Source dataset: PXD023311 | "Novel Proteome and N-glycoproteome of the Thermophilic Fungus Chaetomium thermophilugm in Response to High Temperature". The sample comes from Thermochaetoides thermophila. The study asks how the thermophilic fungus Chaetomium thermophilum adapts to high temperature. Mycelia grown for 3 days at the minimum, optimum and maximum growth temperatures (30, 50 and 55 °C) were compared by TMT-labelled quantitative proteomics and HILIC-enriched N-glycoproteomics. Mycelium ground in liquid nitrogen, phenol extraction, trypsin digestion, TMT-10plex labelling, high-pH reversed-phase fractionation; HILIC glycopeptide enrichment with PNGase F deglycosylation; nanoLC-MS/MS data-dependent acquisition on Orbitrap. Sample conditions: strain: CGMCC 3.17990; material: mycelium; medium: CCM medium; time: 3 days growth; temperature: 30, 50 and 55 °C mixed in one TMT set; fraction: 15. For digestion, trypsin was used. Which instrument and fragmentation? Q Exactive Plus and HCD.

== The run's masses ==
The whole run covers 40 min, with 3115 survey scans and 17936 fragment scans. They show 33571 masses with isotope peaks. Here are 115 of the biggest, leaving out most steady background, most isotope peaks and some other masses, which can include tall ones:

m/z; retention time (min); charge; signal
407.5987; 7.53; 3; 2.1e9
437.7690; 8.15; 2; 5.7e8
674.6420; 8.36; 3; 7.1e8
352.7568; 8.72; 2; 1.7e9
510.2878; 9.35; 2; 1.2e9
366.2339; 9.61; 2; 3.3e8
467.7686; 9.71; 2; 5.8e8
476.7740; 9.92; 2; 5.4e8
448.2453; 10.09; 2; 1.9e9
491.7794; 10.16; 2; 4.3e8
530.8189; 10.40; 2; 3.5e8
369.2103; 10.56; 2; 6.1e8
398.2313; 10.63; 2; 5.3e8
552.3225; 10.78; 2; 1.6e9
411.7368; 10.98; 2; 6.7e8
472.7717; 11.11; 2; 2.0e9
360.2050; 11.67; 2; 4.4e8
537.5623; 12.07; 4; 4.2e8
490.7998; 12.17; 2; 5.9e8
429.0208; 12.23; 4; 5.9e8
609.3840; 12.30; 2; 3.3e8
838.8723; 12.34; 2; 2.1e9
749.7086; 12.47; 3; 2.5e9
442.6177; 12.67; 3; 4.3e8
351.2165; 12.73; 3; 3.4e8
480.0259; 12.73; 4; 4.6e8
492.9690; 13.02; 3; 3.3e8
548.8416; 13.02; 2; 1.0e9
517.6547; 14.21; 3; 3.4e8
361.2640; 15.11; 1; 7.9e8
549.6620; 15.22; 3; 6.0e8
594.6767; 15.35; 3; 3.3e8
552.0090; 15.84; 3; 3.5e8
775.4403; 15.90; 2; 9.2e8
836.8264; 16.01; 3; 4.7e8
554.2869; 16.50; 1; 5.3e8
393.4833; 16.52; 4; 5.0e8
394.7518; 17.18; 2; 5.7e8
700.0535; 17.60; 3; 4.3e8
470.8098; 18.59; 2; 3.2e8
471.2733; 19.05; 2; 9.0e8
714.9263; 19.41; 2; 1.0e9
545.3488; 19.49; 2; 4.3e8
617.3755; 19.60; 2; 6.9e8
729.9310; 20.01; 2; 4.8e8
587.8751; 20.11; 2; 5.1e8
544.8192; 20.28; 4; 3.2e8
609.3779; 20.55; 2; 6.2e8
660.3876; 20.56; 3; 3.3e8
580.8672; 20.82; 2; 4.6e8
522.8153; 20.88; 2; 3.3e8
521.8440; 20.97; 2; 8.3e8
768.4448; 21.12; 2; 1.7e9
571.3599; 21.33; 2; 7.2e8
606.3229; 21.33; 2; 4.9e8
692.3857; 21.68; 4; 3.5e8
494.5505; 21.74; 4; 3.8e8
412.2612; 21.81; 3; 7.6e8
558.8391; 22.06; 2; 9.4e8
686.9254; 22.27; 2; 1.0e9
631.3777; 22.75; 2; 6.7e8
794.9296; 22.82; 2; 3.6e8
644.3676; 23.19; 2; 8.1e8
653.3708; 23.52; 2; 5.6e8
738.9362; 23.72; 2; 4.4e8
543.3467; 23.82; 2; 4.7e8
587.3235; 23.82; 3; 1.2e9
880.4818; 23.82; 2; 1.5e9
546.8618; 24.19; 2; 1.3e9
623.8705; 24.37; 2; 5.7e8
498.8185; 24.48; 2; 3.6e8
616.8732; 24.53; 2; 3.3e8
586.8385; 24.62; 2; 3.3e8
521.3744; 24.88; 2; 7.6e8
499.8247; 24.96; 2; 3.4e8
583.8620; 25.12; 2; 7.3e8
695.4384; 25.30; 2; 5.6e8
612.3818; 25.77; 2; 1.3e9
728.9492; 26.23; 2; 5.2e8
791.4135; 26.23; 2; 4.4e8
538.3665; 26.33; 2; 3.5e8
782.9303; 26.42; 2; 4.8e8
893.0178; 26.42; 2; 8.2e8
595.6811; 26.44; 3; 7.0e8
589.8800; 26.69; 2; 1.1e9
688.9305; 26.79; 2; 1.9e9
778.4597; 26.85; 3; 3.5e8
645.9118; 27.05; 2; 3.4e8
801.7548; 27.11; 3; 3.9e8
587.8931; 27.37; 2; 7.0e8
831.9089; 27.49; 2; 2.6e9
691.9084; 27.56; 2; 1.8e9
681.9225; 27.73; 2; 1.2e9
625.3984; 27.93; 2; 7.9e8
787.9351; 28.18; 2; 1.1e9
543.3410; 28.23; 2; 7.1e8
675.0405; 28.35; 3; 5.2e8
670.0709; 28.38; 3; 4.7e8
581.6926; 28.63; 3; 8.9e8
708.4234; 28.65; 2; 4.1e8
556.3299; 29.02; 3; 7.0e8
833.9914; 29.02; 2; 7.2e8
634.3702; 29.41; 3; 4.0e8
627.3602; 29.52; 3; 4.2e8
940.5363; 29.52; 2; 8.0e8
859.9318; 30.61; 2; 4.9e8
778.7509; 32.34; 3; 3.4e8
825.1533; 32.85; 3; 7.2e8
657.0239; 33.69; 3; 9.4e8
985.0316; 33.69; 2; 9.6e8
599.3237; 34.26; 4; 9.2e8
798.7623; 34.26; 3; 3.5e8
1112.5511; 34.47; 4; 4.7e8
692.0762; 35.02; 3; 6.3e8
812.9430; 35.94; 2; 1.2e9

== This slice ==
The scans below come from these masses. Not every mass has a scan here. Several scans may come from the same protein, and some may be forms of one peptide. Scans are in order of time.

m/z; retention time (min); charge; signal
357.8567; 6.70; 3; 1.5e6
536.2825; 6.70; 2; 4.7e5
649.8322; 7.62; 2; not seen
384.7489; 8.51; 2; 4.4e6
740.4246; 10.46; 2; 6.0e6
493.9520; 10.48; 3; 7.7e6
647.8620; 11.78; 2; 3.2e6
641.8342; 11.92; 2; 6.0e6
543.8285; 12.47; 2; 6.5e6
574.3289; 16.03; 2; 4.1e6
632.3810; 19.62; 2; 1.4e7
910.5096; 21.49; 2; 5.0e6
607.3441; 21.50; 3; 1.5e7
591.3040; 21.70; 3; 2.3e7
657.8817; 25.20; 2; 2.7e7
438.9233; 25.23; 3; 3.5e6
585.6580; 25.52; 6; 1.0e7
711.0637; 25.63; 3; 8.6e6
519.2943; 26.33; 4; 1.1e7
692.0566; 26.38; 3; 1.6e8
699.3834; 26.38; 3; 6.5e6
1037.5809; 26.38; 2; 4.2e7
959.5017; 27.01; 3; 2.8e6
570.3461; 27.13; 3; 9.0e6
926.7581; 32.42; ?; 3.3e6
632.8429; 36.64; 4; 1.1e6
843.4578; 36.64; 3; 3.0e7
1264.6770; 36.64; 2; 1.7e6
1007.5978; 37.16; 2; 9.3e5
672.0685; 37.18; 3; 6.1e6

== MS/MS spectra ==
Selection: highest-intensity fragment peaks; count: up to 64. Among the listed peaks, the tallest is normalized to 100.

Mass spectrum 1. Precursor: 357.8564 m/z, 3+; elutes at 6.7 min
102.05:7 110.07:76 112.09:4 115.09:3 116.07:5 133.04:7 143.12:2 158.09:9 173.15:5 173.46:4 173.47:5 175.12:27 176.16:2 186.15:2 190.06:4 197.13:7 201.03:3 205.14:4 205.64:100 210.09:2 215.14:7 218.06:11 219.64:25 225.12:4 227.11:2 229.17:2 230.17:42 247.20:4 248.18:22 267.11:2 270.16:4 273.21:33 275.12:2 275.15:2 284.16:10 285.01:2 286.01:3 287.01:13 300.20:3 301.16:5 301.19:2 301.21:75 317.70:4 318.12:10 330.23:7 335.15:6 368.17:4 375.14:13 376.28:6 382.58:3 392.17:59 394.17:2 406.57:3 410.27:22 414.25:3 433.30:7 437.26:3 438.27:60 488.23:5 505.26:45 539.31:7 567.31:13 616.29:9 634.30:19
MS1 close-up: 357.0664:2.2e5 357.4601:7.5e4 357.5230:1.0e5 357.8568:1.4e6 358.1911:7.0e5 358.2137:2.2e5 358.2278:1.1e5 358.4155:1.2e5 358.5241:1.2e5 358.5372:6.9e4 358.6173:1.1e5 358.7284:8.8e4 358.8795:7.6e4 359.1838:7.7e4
Assignments:
ion	m/z
Imm-E	102.05
Imm-H	110.07
Imm-R-NH3	112.09
Imm-C(cam)	133.04
y1-NH3	158.09
y1	175.12
internal GC(+57.02)-CO	190.06
internal GC(+57.02)	218.06
b2²⁺	219.64
whole tag	230.17
internal HE	267.11
a1	273.21
b3-H2O²⁺	275.15
b3²⁺	284.16
b1	301.21
y2-NH3	318.12
y2	335.15
y3-NH3	375.14
y3	392.17
a2	410.27
b2	438.27
y4-NH3	488.23
y4	505.26
a3	539.31
b3	567.31
y5-H2O	616.29
y5	634.30
Candidate sequences:
1. (+229.16)-AHELGC(+57.02)R: 0.99

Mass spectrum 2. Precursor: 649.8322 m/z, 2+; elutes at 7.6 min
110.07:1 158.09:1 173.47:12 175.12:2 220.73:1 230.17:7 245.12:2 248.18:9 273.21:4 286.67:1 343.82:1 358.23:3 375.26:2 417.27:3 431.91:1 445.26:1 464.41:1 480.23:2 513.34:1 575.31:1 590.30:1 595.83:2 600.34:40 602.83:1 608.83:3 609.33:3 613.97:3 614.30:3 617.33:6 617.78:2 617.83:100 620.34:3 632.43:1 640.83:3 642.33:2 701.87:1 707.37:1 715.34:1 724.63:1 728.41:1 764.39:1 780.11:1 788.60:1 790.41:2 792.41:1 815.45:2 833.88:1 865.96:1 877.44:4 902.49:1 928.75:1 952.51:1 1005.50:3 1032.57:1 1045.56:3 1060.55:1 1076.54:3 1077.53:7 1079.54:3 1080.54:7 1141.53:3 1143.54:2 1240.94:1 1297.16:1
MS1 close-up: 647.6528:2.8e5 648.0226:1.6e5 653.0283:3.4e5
Assignments:
ion	m/z
y1-NH3	158.09
y1	175.12
whole tag	230.17
y2-NH3	245.12
b1	358.23
a2	417.27
b2	445.26
precursor-CH4SO²⁺	617.83
y6	620.34
precursor-H2O²⁺	640.83
y7	707.37
b5-CH4SO	728.41
y8-CH4SO	790.41
b5	792.41
b6-CH4SO	815.45
y9-CH4SO	877.44
b7-CH4SO	902.49
b9-CH4SO	1060.55
Candidate sequences:
1. (+229.16)-QSM(+15.99)SLSSASR: 0.90

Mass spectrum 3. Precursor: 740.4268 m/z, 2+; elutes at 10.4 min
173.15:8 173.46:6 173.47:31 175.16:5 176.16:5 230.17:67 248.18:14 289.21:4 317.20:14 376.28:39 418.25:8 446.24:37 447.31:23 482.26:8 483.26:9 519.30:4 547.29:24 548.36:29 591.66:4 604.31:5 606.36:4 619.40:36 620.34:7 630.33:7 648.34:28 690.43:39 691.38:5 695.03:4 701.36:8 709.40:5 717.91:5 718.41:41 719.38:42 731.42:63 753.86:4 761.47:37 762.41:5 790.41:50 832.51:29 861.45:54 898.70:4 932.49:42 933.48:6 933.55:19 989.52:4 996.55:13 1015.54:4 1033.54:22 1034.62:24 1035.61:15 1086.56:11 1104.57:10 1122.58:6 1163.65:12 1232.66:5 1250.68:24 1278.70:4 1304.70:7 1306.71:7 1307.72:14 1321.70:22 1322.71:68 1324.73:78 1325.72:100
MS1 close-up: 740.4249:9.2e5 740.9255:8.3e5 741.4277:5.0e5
Assignments:
ion	m/z
whole tag	230.17
a1	289.21
b1	317.20
y1	376.28
a2	418.25
b2	446.24
y2	447.31
a3	519.30
b3	547.29
y3	548.36
y4	619.40
a4	620.34
b4-H2O	630.33
b4	648.34
y5	690.43
a5	691.38
b5-H2O	701.36
b5	719.38
precursor-H2O²⁺	731.42
y6	761.47
b6	790.41
y7	832.51
b7	861.45
b8	932.49
y8	933.55
b9	1033.54
b10-H2O	1086.56
b10	1104.57
y10	1163.65
Candidate sequences:
1. (+229.16)-SETTAAAATAK(+229.16): 0.99

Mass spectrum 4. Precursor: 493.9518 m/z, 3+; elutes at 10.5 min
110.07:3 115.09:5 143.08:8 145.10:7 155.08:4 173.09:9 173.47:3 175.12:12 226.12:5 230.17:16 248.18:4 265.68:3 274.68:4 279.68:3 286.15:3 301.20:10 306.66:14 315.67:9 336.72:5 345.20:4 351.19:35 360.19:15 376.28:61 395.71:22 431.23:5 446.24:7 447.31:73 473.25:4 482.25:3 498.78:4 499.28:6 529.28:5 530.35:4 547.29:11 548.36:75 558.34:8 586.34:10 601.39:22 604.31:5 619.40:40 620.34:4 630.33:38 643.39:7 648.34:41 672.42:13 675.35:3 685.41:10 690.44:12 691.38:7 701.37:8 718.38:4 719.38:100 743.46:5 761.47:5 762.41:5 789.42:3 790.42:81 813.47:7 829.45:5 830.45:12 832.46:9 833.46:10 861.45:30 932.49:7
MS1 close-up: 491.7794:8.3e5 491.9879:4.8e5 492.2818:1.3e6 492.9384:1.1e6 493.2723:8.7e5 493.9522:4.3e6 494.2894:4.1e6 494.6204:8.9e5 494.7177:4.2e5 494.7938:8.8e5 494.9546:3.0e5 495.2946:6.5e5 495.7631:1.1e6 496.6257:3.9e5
Same neutral mass as scan 3, in a different charge state and at about the same time. Shared peaks include that scan's b7, b8, y1, y2, y3, y4, y5 and y6.
Assignments:
ion	m/z
internal AA-CO	115.09
internal AA	143.08
internal TA-CO	145.10
internal TA-H2O	155.08
internal TA	173.09
whole tag	230.17
y3-H2O²⁺	265.68
y3²⁺	274.68
y4-H2O²⁺	301.20
y5-H2O²⁺	336.72
y1	376.28
b2	446.24
y2	447.31
b3-H2O	529.28
y3-H2O	530.35
b3	547.29
y3	548.36
y4-H2O	601.39
y4	619.40
a4	620.34
b4-H2O	630.33
b4	648.34
y5-H2O	672.42
y5	690.44
a5	691.38
b5-H2O	701.37
b5	719.38
y6-H2O	743.46
y6	761.47
a6	762.41
b6	790.42
a7	833.46
b7	861.45
b8	932.49
Candidate sequences:
1. (+229.16)-SETTAAAATAK(+229.16): 0.99

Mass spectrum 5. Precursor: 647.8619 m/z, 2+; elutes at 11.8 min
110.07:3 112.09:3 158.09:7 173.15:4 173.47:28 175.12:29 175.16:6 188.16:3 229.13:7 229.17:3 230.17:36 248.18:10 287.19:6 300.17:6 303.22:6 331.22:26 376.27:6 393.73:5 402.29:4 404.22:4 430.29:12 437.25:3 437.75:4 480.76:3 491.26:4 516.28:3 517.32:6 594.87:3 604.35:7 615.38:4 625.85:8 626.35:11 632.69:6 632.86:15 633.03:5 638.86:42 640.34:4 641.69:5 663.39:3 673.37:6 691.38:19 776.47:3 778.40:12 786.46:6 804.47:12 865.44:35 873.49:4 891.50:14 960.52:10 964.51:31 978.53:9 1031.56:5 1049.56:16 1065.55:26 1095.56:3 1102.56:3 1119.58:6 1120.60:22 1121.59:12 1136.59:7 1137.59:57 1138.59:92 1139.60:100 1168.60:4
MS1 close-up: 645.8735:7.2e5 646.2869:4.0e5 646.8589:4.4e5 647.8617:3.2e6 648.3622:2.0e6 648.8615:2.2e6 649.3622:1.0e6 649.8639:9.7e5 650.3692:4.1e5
Assignments:
ion	m/z
Imm-R-NH3	112.09
y1-NH3	158.09
y1	175.12
y2-NH3	229.13
whole tag	230.17
y3-NH3	300.17
a1	303.22
b1	331.22
a2	402.29
y4	404.22
b2	430.29
y5	491.26
b3	517.32
b4	604.35
precursor-H2O²⁺	638.86
a5	663.39
b5-H2O	673.37
b5	691.38
a6	776.47
y8	778.40
b6-H2O	786.46
b6	804.47
y9	865.44
b7-H2O	873.49
b7	891.50
b8-H2O	960.52
y10	964.51
b8	978.53
b9-H2O	1031.56
b9	1049.56
b10	1120.60
Candidate sequences:
1. (+229.16)-TVSSSISSAAR: 0.99

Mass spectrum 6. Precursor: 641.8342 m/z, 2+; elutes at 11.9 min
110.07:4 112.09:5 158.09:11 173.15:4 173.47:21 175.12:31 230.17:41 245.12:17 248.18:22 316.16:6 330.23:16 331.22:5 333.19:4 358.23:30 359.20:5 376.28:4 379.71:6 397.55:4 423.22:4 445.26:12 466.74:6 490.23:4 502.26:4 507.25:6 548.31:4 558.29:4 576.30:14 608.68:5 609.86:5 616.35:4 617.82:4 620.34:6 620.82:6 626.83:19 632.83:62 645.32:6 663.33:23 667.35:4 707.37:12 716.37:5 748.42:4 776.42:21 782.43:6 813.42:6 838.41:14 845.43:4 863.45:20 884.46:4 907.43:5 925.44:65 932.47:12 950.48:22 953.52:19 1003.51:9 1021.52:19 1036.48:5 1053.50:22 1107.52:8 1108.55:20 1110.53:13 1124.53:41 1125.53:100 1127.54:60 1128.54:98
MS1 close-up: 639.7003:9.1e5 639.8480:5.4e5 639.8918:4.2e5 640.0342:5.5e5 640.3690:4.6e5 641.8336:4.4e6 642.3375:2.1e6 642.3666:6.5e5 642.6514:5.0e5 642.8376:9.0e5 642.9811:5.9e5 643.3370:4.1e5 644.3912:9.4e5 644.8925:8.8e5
Relative to scan 2, the neutral mass is about 16.00 Da lighter. The peaks in common include that scan's b1, b2, y1, y6 and y7. Moved by the same mass: scan 2's b5 to 776.42.
Assignments:
ion	m/z
Imm-R-NH3	112.09
y1-NH3	158.09
y1	175.12
whole tag	230.17
y2-NH3	245.12
y3-NH3	316.16
a1	330.23
y3	333.19
b1	358.23
b2	445.26
y5-NH3	490.23
y5	507.25
a3	548.31
b3-H2O	558.29
b3	576.30
y6	620.34
precursor-H2O²⁺	632.83
b4-H2O	645.32
b4	663.33
y7	707.37
a5	748.42
b5	776.42
y8	838.41
b6-H2O	845.43
b6	863.45
y9-H2O	907.43
y9	925.44
b7-H2O	932.47
b7	950.48
b8-H2O	1003.51
b8	1021.52
b9	1108.55
Candidate sequences:
1. (+229.16)-QSMSLSSASR: 0.99

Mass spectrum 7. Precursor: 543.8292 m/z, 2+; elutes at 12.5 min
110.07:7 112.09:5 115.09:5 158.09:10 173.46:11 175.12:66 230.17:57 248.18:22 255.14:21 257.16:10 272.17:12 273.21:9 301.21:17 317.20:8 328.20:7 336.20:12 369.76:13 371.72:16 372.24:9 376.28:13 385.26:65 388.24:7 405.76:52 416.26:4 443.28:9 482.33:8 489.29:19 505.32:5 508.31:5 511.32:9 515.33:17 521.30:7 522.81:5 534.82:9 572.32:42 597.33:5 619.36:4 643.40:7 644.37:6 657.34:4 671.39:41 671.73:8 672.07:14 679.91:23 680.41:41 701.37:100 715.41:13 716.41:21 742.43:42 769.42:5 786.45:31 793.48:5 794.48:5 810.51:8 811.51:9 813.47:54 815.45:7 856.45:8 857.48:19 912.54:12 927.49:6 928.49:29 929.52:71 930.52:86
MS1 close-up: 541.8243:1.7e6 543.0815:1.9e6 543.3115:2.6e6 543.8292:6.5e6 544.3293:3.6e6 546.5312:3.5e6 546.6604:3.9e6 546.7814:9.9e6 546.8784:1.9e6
Assignments:
ion	m/z
Imm-R-NH3	112.09
y1-NH3	158.09
y1	175.12
whole tag	230.17
y2-NH3	257.16
a1	273.21
b1	301.21
y3-NH3	328.20
b2	372.24
y4	416.26
b3	443.28
y5	515.33
precursor-H2O²⁺	534.82
b4	572.32
a5	643.40
y6	644.37
b5	671.39
y7	715.41
b6	742.43
y8-NH3	769.42
y8	786.45
b7	813.47
b8	912.54
Candidate sequences:
1. (+229.16)-AAAEVAAVR: 0.90
Likely co-fragmented peptide: (+229.16)-SATPDIPR [z=2] - y2 272.17, y3 385.26, b2 388.24, b3 489.29, y5 597.33, b5 701.37

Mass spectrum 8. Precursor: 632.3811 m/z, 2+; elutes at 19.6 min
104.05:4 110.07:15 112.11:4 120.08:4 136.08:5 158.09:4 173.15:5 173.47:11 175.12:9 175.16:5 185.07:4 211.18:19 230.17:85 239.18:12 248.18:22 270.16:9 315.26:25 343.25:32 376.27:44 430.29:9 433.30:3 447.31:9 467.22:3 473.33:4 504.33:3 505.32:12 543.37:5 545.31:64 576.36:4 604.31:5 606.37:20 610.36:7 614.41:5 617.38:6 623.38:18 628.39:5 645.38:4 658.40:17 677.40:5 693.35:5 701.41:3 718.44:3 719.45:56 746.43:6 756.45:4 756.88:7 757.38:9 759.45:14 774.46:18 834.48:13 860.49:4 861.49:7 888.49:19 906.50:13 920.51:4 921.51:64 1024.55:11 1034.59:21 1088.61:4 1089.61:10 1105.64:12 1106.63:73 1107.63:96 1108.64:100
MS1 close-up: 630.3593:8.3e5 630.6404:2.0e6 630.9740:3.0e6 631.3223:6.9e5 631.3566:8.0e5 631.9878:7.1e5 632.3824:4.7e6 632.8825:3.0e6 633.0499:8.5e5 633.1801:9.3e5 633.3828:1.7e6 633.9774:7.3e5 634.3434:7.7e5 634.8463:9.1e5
Assignments:
ion	m/z
whole tag	230.17
a1	315.26
b1	343.25
y1	376.27
b2	430.29
y2	505.32
b3	545.31
y3	606.37
precursor-H2O²⁺	623.38
b4	658.40
y4	719.45
b5	759.45
y5	834.48
a6	860.49
b6	888.49
y6	921.51
Candidate sequences:
1. (+229.16)-ISDLTEK(+229.16): 0.99

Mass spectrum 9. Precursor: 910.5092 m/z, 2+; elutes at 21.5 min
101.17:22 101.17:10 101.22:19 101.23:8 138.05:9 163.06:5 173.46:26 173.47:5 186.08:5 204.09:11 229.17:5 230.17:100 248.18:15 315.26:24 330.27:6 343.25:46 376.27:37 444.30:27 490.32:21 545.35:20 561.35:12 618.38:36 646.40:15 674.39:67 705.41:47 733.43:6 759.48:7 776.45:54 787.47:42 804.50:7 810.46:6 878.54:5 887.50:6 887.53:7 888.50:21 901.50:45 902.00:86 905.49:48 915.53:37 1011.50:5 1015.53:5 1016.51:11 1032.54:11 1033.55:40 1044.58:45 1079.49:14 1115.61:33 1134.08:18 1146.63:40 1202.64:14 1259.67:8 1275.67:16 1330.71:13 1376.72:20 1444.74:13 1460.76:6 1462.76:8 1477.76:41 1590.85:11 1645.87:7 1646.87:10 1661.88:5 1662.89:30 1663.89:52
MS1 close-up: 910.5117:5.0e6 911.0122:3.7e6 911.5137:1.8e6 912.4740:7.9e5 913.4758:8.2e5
Assignments:
ion	m/z
whole tag	230.17
a1	315.26
b1	343.25
y1	376.27
b2	444.30
y2	490.32
b3	545.35
y3	561.35
y4	618.38
a4	646.40
b4	674.39
y5	705.41
a5	759.48
y6	776.45
b5	787.47
precursor-H2O²⁺	901.50
precursor-NH3²⁺	902.00
y7	905.49
b6	915.53
y8-H2O	1015.53
y8-NH3	1016.51
y8	1033.55
b7	1044.58
b8	1115.61
y9	1146.63
b9	1202.64
b10	1259.67
y10	1275.67
b11	1330.71
y11	1376.72
b12	1444.74
y12	1477.76
Candidate sequences:
1. (+229.16)-LTTELQEASGANK(+229.16): 0.99

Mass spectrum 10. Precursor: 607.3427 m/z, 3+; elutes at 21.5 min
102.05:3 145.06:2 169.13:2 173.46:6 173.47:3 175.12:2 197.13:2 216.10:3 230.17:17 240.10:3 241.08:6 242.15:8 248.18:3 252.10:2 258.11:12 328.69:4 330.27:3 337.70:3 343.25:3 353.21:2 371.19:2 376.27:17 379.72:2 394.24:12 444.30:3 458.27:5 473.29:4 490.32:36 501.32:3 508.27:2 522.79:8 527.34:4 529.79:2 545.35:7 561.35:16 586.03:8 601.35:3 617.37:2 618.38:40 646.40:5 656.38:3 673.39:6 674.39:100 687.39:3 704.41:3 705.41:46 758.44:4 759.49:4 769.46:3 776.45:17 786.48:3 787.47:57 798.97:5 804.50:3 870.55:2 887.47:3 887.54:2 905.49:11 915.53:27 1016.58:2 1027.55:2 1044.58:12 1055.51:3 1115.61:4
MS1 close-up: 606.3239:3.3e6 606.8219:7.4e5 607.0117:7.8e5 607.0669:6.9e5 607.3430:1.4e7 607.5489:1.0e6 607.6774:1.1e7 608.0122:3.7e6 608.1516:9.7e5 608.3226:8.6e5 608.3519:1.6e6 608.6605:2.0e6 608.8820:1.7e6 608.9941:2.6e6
Same neutral mass as scan 9, at another charge and at about the same time. The peaks in common include that scan's b8, y1, y2, y3, y4, y5, y6 and y7.
Assignments:
ion	m/z
Imm-E	102.05
internal SG	145.06
internal ASG	216.10
whole tag	230.17
internal QE-H2O	240.10
internal LQ	242.15
internal QE	258.11
b1	343.25
y5²⁺	353.21
internal ELQ	371.19
y1	376.27
y6-H2O²⁺	379.72
b2	444.30
y2-NH3	473.29
y2	490.32
y8-H2O²⁺	508.27
b3-H2O	527.34
b3	545.35
y3	561.35
y4	618.38
a4	646.40
b4-H2O	656.38
b4	674.39
y5-H2O	687.39
y5	705.41
y6-H2O	758.44
b5-H2O	769.46
y6	776.45
b5	787.47
y7-H2O	887.47
y7	905.49
b6	915.53
a7	1016.58
b7-NH3	1027.55
b7	1044.58
b8	1115.61
Candidate sequences:
1. (+229.16)-LTTELQEASGANK(+229.16): 0.99

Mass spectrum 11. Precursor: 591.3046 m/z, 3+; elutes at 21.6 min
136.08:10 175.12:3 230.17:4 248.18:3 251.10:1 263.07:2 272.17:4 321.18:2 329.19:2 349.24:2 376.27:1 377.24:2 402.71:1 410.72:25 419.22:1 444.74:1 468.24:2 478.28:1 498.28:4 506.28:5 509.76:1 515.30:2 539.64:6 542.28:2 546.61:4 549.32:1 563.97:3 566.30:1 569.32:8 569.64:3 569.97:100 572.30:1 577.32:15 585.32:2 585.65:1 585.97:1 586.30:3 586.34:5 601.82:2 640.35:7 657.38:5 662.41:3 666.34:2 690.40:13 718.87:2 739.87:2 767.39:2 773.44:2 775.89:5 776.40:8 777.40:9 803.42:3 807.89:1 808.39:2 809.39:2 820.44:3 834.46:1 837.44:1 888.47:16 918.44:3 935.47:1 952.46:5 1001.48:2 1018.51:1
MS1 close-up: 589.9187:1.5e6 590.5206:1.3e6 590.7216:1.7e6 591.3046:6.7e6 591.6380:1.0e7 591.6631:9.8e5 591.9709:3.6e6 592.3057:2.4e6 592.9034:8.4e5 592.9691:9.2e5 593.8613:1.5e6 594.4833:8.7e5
Assignments:
ion	m/z
Imm-Y	136.08
y1	175.12
whole tag	230.17
y2	272.17
y6²⁺	329.19
a1	349.24
b1	377.24
y7²⁺	410.72
y8²⁺	468.24
a2	478.28
y4-NH3	498.28
b2	506.28
y4	515.30
a3	549.32
y5-NH3	569.32
precursor-CH4SO³⁺	569.97
b3	577.32
y5	586.34
y6-NH3	640.35
y6	657.38
a4	662.41
b4	690.40
b5-CH4SO	773.44
y7-NH3	803.42
y7	820.44
b5	837.44
b6-CH4SO	888.47
y8-NH3	918.44
y8	935.47
b6	952.46
y9-CH4SO	1018.51
Candidate sequences:
1. (+229.16)-FEALM(+15.99)DYAASRPR: 0.99

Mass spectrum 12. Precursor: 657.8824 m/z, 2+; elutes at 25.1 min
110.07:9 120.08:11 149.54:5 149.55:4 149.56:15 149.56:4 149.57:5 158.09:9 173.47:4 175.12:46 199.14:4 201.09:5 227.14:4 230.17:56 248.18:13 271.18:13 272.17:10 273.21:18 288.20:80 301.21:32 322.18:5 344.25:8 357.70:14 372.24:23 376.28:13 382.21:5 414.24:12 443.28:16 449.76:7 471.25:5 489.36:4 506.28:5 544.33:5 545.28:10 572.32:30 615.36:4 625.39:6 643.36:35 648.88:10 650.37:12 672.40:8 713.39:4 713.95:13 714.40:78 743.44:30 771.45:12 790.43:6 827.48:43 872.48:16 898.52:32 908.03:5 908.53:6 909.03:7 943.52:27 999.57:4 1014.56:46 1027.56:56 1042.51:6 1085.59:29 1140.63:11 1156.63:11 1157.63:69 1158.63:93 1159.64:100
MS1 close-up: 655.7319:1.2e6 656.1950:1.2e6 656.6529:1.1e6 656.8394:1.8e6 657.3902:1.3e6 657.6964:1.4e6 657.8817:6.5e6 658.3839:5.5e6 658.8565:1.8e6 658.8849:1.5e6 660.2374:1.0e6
Assignments:
ion	m/z
y1-NH3	158.09
y1	175.12
internal AE	201.09
whole tag	230.17
y2-NH3	271.18
a1	273.21
y2	288.20
b1	301.21
a2	344.25
b2	372.24
b3	443.28
y4-NH3	471.25
a4	544.33
b4	572.32
a5	615.36
b5	643.36
precursor-H2O²⁺	648.88
y6	672.40
b6	714.40
y7	743.44
b7	827.48
y8	872.48
b8	898.52
y9	943.52
a9	999.57
y10	1014.56
b9	1027.56
Candidate sequences:
1. (+229.16)-AAAEAALAELR: 0.99

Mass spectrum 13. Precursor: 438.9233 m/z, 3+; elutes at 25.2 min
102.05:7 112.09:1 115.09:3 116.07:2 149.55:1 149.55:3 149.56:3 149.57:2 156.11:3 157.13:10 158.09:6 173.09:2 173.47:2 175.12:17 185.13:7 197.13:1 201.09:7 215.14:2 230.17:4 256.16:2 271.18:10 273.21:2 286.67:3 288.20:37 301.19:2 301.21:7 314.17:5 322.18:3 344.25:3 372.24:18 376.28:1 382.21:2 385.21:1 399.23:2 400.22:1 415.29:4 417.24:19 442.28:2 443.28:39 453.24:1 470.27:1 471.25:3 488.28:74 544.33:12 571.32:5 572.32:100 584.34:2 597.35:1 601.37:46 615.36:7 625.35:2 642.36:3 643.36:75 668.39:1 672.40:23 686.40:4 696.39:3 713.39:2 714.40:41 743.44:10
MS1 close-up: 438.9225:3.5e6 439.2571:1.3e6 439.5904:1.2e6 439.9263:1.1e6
The same neutral mass as scan 12, in a different charge state and at about the same time. Recurring here: scan 12's b3, b4, b5, b6, y1, y2, y6 and y7.
Assignments:
ion	m/z
Imm-E	102.05
Imm-R-NH3	112.09
internal AL-CO	157.13
y1-NH3	158.09
internal AE-CO	173.09
y1	175.12
internal AL	185.13
internal AE	201.09
whole tag	230.17
internal AAL	256.16
y2-NH3	271.18
a1	273.21
y2	288.20
y5²⁺	301.19
b1	301.21
internal LAE	314.17
a2	344.25
b2	372.24
internal EAAL	385.21
y3-H2O	399.23
y3-NH3	400.22
a3	415.29
y3	417.24
b3	443.28
y4-H2O	470.27
y4-NH3	471.25
y4	488.28
a4	544.33
b4	572.32
y5-NH3	584.34
y5	601.37
a5	615.36
b5-H2O	625.35
b5	643.36
y6	672.40
a6	686.40
b6-H2O	696.39
b6	714.40
y7	743.44
Candidate sequences:
1. (+229.16)-AAAEAALAELR: 0.99

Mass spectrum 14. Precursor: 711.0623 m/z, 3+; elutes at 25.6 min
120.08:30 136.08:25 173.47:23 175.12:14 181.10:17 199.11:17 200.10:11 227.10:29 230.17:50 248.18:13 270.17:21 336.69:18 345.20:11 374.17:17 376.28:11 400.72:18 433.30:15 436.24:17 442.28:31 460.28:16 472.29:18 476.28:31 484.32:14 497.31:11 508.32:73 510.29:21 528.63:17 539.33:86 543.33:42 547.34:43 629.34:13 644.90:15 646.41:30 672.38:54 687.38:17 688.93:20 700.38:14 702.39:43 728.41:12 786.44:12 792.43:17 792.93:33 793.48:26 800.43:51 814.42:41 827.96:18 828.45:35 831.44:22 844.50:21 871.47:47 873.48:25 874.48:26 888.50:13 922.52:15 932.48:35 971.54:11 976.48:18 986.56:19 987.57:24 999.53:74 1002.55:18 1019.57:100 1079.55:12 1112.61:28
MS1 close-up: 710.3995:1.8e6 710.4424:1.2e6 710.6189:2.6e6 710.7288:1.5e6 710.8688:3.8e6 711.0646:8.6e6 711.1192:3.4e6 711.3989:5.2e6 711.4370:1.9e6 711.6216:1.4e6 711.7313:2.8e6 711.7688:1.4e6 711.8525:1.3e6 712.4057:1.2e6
Assignments: -
Candidate sequences: none found

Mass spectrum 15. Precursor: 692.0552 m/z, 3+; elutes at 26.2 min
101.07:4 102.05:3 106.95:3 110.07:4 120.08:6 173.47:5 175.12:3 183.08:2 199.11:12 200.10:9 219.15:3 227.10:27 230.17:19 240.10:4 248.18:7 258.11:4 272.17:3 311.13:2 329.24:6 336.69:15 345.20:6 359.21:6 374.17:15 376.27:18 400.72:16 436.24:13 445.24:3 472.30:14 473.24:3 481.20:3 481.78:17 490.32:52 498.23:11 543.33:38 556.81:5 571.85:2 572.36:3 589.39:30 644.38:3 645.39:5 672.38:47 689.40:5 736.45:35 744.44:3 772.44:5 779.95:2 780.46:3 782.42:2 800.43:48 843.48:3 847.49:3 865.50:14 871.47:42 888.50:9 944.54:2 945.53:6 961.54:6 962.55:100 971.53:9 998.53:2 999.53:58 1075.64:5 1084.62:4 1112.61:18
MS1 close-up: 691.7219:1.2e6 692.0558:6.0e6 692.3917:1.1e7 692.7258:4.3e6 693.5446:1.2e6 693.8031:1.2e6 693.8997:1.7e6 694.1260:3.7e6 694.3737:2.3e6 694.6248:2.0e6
Assignments:
ion	m/z
Imm-Q	101.07
Imm-E	102.05
Imm-F	120.08
internal PE-CO	199.11
internal QA	200.10
internal PE	227.10
whole tag	230.17
internal EQ-H2O	240.10
internal EQ	258.11
b1	359.21
internal PEF	374.17
y1	376.27
b2	472.30
internal PEFV	473.24
y6²⁺	481.78
y2	490.32
b3	543.33
y3-NH3	572.36
y3	589.39
a4	644.38
b4	672.38
y4	736.45
a5	772.44
b5-H2O	782.42
b5	800.43
a6	843.48
y5-H2O	847.49
y5	865.50
b6	871.47
y6-H2O	944.54
y6-NH3	945.53
y6	962.55
a7	971.53
b7	999.53
y7	1075.64
a8	1084.62
b8	1112.61
Candidate sequences:
1. (+229.16)-ELAEQAQLPEFVNK(+229.16): 0.99

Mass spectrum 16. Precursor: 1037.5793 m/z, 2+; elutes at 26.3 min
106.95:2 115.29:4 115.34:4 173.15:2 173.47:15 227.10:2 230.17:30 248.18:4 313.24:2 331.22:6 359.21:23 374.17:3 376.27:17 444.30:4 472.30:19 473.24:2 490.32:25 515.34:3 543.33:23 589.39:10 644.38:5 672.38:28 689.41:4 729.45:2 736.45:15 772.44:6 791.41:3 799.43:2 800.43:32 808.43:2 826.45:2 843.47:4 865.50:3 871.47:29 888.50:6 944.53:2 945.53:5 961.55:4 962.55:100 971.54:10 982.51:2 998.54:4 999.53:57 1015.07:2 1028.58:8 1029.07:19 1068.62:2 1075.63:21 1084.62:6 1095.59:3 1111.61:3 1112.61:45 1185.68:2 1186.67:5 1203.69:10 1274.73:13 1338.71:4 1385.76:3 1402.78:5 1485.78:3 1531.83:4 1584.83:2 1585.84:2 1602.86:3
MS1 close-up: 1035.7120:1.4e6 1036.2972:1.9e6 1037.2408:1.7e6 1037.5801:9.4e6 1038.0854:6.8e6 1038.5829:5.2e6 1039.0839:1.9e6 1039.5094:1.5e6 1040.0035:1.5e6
The same neutral mass as scan 15, at another charge and at about the same time. The peaks in common include that scan's b8, y1, y2, y3, y4, y5, y6 and y7.
Assignments:
ion	m/z
internal PE	227.10
whole tag	230.17
a1	331.22
b1	359.21
internal PEF	374.17
y1	376.27
a2	444.30
b2	472.30
internal PEFV	473.24
y2	490.32
a3	515.34
b3	543.33
y3	589.39
a4	644.38
b4	672.38
y4	736.45
a5	772.44
b5	800.43
a6	843.47
y5	865.50
b6	871.47
y6-H2O	944.53
y6-NH3	945.53
y6	962.55
a7	971.54
b7-NH3	982.51
b7	999.53
precursor-H2O²⁺	1028.58
precursor-NH3²⁺	1029.07
y7	1075.63
a8	1084.62
b8-NH3	1095.59
b8	1112.61
y8-H2O	1185.68
y8-NH3	1186.67
y8	1203.69
y9	1274.73
b10	1338.71
y10-NH3	1385.76
y10	1402.78
b11	1485.78
y11	1531.83
y12-NH3	1585.84
y12	1602.86
Candidate sequences:
1. (+229.16)-ELAEQAQLPEFVNK(+229.16): 0.99

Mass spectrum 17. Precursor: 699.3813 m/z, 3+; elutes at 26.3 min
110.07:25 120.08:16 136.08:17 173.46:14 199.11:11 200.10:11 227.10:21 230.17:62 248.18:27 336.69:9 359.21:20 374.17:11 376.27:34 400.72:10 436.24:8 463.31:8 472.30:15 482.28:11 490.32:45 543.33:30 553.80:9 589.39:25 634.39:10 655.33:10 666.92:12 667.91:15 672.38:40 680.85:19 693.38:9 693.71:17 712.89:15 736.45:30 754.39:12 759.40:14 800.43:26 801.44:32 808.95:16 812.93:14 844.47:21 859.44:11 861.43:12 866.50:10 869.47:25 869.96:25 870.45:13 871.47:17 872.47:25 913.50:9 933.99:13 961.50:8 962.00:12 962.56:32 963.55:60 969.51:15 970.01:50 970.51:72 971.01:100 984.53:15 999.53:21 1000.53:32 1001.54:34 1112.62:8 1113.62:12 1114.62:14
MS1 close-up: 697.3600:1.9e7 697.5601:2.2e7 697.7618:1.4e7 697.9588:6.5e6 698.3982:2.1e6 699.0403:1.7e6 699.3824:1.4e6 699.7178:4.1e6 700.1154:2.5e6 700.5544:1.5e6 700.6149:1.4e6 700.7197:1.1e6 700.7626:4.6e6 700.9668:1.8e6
Compared with scan 16, the neutral mass is about 21.98 Da heavier. Recurring here: scan 16's b5, b6, b7, b8, y1, y2, y3 and y4. Moved by the same mass: scan 16's y6 to 984.53.
Assignments:
ion	m/z
Imm-F	120.08
whole tag	230.17
b1	359.21
y1	376.27
b2	472.30
y2	490.32
b3	543.33
y3	589.39
b4	672.38
precursor-H2O³⁺	693.38
precursor-NH3³⁺	693.71
y10²⁺	712.89
y4	736.45
b5	800.43
y12²⁺	812.93
y13²⁺	869.47
y5-NH3	870.45
b6	871.47
y6	984.53
b7	999.53
b8	1112.62
Candidate sequences:
1. (+229.16)-ELAEQAQLPEFVNK(+229.16) plus a sodium ion in place of a proton (+21.982 Da), site not determined: 0.90

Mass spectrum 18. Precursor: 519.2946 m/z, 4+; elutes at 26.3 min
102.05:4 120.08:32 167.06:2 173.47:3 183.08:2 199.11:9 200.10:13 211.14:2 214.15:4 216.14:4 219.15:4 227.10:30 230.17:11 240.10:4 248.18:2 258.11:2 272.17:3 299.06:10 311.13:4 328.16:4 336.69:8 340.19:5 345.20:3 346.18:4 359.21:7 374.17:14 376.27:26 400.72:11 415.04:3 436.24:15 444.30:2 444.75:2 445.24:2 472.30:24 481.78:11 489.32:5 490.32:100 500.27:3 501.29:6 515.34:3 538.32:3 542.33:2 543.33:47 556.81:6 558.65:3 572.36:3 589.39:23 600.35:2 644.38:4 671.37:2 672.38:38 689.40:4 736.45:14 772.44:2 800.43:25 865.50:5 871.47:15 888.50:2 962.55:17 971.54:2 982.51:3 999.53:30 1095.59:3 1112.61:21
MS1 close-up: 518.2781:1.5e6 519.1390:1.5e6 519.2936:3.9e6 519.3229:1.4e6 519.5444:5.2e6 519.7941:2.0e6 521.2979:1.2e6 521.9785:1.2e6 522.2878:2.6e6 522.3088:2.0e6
The same neutral mass as scan 16, in a different charge state and at about the same time. Recurring here: that scan's b7, b8, y1, y2, y3, y4, y5 and y6.
Assignments:
ion	m/z
Imm-E	102.05
Imm-F	120.08
internal PE-CO	199.11
internal QA	200.10
internal LP	211.14
internal PE	227.10
whole tag	230.17
internal EQ-H2O	240.10
internal EQ	258.11
internal QAQ	328.16
internal LPE	340.19
b1	359.21
internal PEF	374.17
y1	376.27
a2	444.30
b2	472.30
y6²⁺	481.78
y2	490.32
a3	515.34
y7²⁺	538.32
b3	543.33
y3-NH3	572.36
y3	589.39
a4	644.38
b4	672.38
y4	736.45
a5	772.44
b5	800.43
y5	865.50
b6	871.47
y6	962.55
a7	971.54
b7-NH3	982.51
b7	999.53
b8-NH3	1095.59
b8	1112.61
Candidate sequences:
1. (+229.16)-ELAEQAQLPEFVNK(+229.16): 0.99

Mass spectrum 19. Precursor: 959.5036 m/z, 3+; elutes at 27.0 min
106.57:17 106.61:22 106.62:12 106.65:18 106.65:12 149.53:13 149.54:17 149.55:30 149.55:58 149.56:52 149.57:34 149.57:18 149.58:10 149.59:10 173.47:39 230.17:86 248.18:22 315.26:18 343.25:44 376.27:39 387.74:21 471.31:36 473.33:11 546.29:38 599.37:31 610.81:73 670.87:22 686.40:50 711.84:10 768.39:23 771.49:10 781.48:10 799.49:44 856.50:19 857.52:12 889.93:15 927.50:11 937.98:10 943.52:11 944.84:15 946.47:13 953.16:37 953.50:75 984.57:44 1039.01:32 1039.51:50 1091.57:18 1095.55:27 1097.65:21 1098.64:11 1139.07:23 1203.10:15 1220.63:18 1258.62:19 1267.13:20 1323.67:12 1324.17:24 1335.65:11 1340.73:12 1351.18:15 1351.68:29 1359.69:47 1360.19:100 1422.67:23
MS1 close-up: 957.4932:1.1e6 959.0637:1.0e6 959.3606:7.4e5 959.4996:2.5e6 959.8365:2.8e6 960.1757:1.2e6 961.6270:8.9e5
Assignments:
ion	m/z
whole tag	230.17
a1	315.26
b1	343.25
y1	376.27
y4²⁺	387.74
b2	471.31
y7²⁺	546.29
b3	599.37
y8²⁺	610.81
b4	686.40
y10²⁺	711.84
y11²⁺	768.39
a5	771.49
b5-H2O	781.48
b5	799.49
b6	856.50
y13²⁺	889.93
y6-NH3	943.52
y14²⁺	946.47
precursor-H2O³⁺	953.16
precursor-NH3³⁺	953.50
b7	984.57
y16²⁺	1039.01
y16²⁺ isotope	1039.51
y7	1091.57
y17²⁺	1095.55
b8	1097.65
y18²⁺	1139.07
y19²⁺	1203.10
y8	1220.63
y20-NH3²⁺	1258.62
y20²⁺	1267.13
y9	1335.65
b10	1340.73
y10	1422.67
Candidate sequences:
1. (+229.16)-IQQSIGQLNELSDEMGEQNRK(+229.16) picked at isotope +1: 0.99

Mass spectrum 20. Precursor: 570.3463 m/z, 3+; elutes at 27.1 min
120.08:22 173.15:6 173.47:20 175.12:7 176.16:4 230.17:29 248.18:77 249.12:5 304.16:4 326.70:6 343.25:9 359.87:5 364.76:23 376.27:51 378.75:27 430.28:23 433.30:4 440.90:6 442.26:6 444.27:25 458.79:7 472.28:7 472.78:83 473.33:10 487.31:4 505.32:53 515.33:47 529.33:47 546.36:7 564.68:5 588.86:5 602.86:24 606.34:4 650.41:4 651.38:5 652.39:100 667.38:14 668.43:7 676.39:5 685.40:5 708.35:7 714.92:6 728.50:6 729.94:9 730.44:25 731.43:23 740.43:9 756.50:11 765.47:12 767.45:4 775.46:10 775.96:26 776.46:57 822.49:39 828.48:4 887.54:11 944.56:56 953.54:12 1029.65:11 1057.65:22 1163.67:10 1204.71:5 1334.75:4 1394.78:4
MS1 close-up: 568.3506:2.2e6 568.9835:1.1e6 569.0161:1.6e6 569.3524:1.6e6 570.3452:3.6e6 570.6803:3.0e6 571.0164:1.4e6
Assignments: -
Candidate sequences: unknown

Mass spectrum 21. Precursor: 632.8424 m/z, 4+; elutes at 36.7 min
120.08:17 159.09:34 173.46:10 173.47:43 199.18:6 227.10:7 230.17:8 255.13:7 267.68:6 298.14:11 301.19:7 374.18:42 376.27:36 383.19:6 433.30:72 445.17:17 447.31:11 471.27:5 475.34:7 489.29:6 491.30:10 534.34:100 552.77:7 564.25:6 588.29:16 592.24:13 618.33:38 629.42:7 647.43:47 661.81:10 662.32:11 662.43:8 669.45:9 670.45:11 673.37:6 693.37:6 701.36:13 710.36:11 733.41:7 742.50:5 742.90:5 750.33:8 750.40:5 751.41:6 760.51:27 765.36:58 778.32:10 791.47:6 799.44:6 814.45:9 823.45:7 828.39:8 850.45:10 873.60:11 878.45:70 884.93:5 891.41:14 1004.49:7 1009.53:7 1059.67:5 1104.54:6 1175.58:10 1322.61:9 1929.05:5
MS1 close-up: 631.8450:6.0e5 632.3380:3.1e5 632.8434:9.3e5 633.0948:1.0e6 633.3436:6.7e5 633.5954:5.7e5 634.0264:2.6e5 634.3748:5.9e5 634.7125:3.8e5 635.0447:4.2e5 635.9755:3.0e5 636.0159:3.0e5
Assignments:
ion	m/z
Imm-F	120.08
Imm-W	159.09
internal PE	227.10
whole tag	230.17
y3²⁺	267.68
internal PEA	298.14
y1	376.27
y2	433.30
internal PEAM(+15.99)	445.17
b3-H2O	471.27
b3	489.29
y3	534.34
internal PEAM(+15.99)F	592.24
b4	618.33
y4-H2O	629.42
y4	647.43
b5-CH4SO	701.36
y5-H2O	742.50
y5	760.51
b5	765.36
internal PEAM(+15.99)FW	778.32
b6-CH4SO	814.45
a6	850.45
y6	873.60
b6	878.45
y7	1059.67
b8	1104.54
b9	1175.58
b10	1322.61
Candidate sequences:
1. (+229.16)-TGTEM(+15.99)LPEAM(+15.99)FWLLLTGK(+229.16): 0.99

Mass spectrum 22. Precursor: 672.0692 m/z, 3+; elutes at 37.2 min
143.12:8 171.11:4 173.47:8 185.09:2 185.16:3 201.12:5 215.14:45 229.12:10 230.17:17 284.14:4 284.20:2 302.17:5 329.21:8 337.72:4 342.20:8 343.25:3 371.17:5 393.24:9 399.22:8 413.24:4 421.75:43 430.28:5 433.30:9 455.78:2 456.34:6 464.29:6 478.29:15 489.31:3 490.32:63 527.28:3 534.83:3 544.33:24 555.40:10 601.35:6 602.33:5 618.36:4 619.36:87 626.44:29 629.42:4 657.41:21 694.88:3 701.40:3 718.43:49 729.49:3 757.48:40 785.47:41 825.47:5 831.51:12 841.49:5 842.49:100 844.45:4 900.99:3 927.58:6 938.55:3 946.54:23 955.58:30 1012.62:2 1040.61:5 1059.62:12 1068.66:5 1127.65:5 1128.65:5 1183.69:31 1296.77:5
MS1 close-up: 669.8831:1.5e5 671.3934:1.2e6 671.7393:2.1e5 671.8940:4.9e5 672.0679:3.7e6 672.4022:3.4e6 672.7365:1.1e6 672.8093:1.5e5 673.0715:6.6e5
Assignments:
ion	m/z
internal GI-CO	143.12
internal GI	171.11
internal LD-CO	201.12
internal LD	229.12
whole tag	230.17
internal GIL	284.20
internal ILD	342.20
internal LVE(+57.02)	399.22
b2	430.28
y2	433.30
b3	544.33
y3-H2O	601.35
y3-NH3	602.33
y3	619.36
a4	629.42
b4	657.41
y4-NH3	701.40
y4	718.43
b5	785.47
b6-NH3	825.47
y5	831.51
b6	842.49
a7	927.58
b7-NH3	938.55
y6	946.54
b7	955.58
y7	1059.62
b8	1068.66
b9	1183.69
b10	1296.77
Candidate sequences:
1. (+229.16)-SINLQGILDLVE(+57.02)GK(+229.16): 0.50
2. other: 0.50

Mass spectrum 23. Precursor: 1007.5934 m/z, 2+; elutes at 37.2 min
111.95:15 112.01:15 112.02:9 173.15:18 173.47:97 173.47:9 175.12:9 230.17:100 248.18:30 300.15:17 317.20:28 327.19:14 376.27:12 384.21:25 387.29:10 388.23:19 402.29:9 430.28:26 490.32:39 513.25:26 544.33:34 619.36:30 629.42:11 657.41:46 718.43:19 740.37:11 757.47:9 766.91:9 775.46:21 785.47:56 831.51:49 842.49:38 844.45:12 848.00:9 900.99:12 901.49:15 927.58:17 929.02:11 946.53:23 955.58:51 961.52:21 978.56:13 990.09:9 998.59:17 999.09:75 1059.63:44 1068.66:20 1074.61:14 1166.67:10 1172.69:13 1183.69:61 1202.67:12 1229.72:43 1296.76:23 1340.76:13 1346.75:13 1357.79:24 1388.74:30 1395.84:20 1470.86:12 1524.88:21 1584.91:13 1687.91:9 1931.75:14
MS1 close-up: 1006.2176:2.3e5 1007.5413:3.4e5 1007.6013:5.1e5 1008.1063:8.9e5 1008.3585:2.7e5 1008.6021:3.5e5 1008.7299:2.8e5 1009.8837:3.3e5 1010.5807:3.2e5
Assignments: -
Candidate sequences: no reliable match

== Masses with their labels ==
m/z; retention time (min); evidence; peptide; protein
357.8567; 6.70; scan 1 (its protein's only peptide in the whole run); (+229.16)-AHELGC(+57.02)R; Aldo-keto reductase-like protein (G0SFU1) (rests on one peptide)
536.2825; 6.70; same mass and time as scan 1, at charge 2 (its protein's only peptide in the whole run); (+229.16)-AHELGC(+57.02)R; Aldo-keto reductase-like protein (G0SFU1) (rests on one peptide)
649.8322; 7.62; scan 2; (+229.16)-QSM(+15.99)SLSSASR; Uncharacterized protein (G0SAQ6)
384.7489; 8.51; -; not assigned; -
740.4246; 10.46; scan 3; (+229.16)-SETTAAAATAK(+229.16); Uncharacterized protein (G0SAQ6)
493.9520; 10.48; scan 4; (+229.16)-SETTAAAATAK(+229.16); Uncharacterized protein (G0SAQ6)
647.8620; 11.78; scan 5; (+229.16)-TVSSSISSAAR; Uncharacterized protein (G0SAQ6)
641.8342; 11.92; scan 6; (+229.16)-QSMSLSSASR; Uncharacterized protein (G0SAQ6)
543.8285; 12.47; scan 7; (+229.16)-AAAEVAAVR; Uncharacterized protein (G0SAQ6)
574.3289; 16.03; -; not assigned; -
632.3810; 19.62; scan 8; (+229.16)-ISDLTEK(+229.16); Uncharacterized protein (G0SAQ6)
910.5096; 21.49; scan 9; (+229.16)-LTTELQEASGANK(+229.16); Uncharacterized protein (G0SAQ6)
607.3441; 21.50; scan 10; (+229.16)-LTTELQEASGANK(+229.16); Uncharacterized protein (G0SAQ6)
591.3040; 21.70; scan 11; (+229.16)-FEALM(+15.99)DYAASRPR; Citrate synthase (G0S0Q0)
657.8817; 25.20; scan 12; (+229.16)-AAAEAALAELR; Uncharacterized protein (G0SAQ6)
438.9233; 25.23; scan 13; (+229.16)-AAAEAALAELR; Uncharacterized protein (G0SAQ6)
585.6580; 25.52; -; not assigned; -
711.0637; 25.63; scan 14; not assigned; -
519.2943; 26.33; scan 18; (+229.16)-ELAEQAQLPEFVNK(+229.16); Citrate synthase (G0S0Q0)
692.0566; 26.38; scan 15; (+229.16)-ELAEQAQLPEFVNK(+229.16); Citrate synthase (G0S0Q0)
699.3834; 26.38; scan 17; (+229.16)-ELAEQAQLPEFVNK(+229.16) + a sodium ion in place of a proton (+21.982 Da) (site open); Citrate synthase (G0S0Q0)
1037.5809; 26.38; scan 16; (+229.16)-ELAEQAQLPEFVNK(+229.16); Citrate synthase (G0S0Q0)
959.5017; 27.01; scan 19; (+229.16)-IQQSIGQLNELSDEMGEQNRK(+229.16) picked at isotope +1; Uncharacterized protein (G0SAQ6)
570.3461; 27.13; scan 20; not assigned; -
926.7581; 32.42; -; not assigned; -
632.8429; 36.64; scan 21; (+229.16)-TGTEM(+15.99)LPEAM(+15.99)FWLLLTGK(+229.16); Citrate synthase (G0S0Q0)
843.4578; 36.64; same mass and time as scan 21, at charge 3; (+229.16)-TGTEM(+15.99)LPEAM(+15.99)FWLLLTGK(+229.16); Citrate synthase (G0S0Q0)
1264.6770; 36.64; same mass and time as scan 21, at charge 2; (+229.16)-TGTEM(+15.99)LPEAM(+15.99)FWLLLTGK(+229.16); Citrate synthase (G0S0Q0)
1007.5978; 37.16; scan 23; not assigned; -
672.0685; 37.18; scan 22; (+229.16)-SINLQGILDLVE(+57.02)GK(+229.16) (uncertain); Citrate synthase (G0S0Q0), if the peptide is right

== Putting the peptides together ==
- Scans 2, 3, 4, 5, 6, 7, 8, 9, 10, 12, 13 and 19: 8 peptides of Uncharacterized protein (CTHT_0043130, G0SAQ6, Chaetomium thermophilum). These scans cover residues 141-151, 234-243, 330-340, 400-406, 900-912, 1017-1027, 1111-1119 and 1251-1271 of its 1294 residues.
- Scans 11, 15, 16, 17, 18 and 21: 3 peptides of Citrate synthase (CTHT_0010810, G0S0Q0, Chaetomium thermophilum). These scans cover residues 113-130, 143-156 and 364-376 of its 473 residues. Scan 22 may belong here too.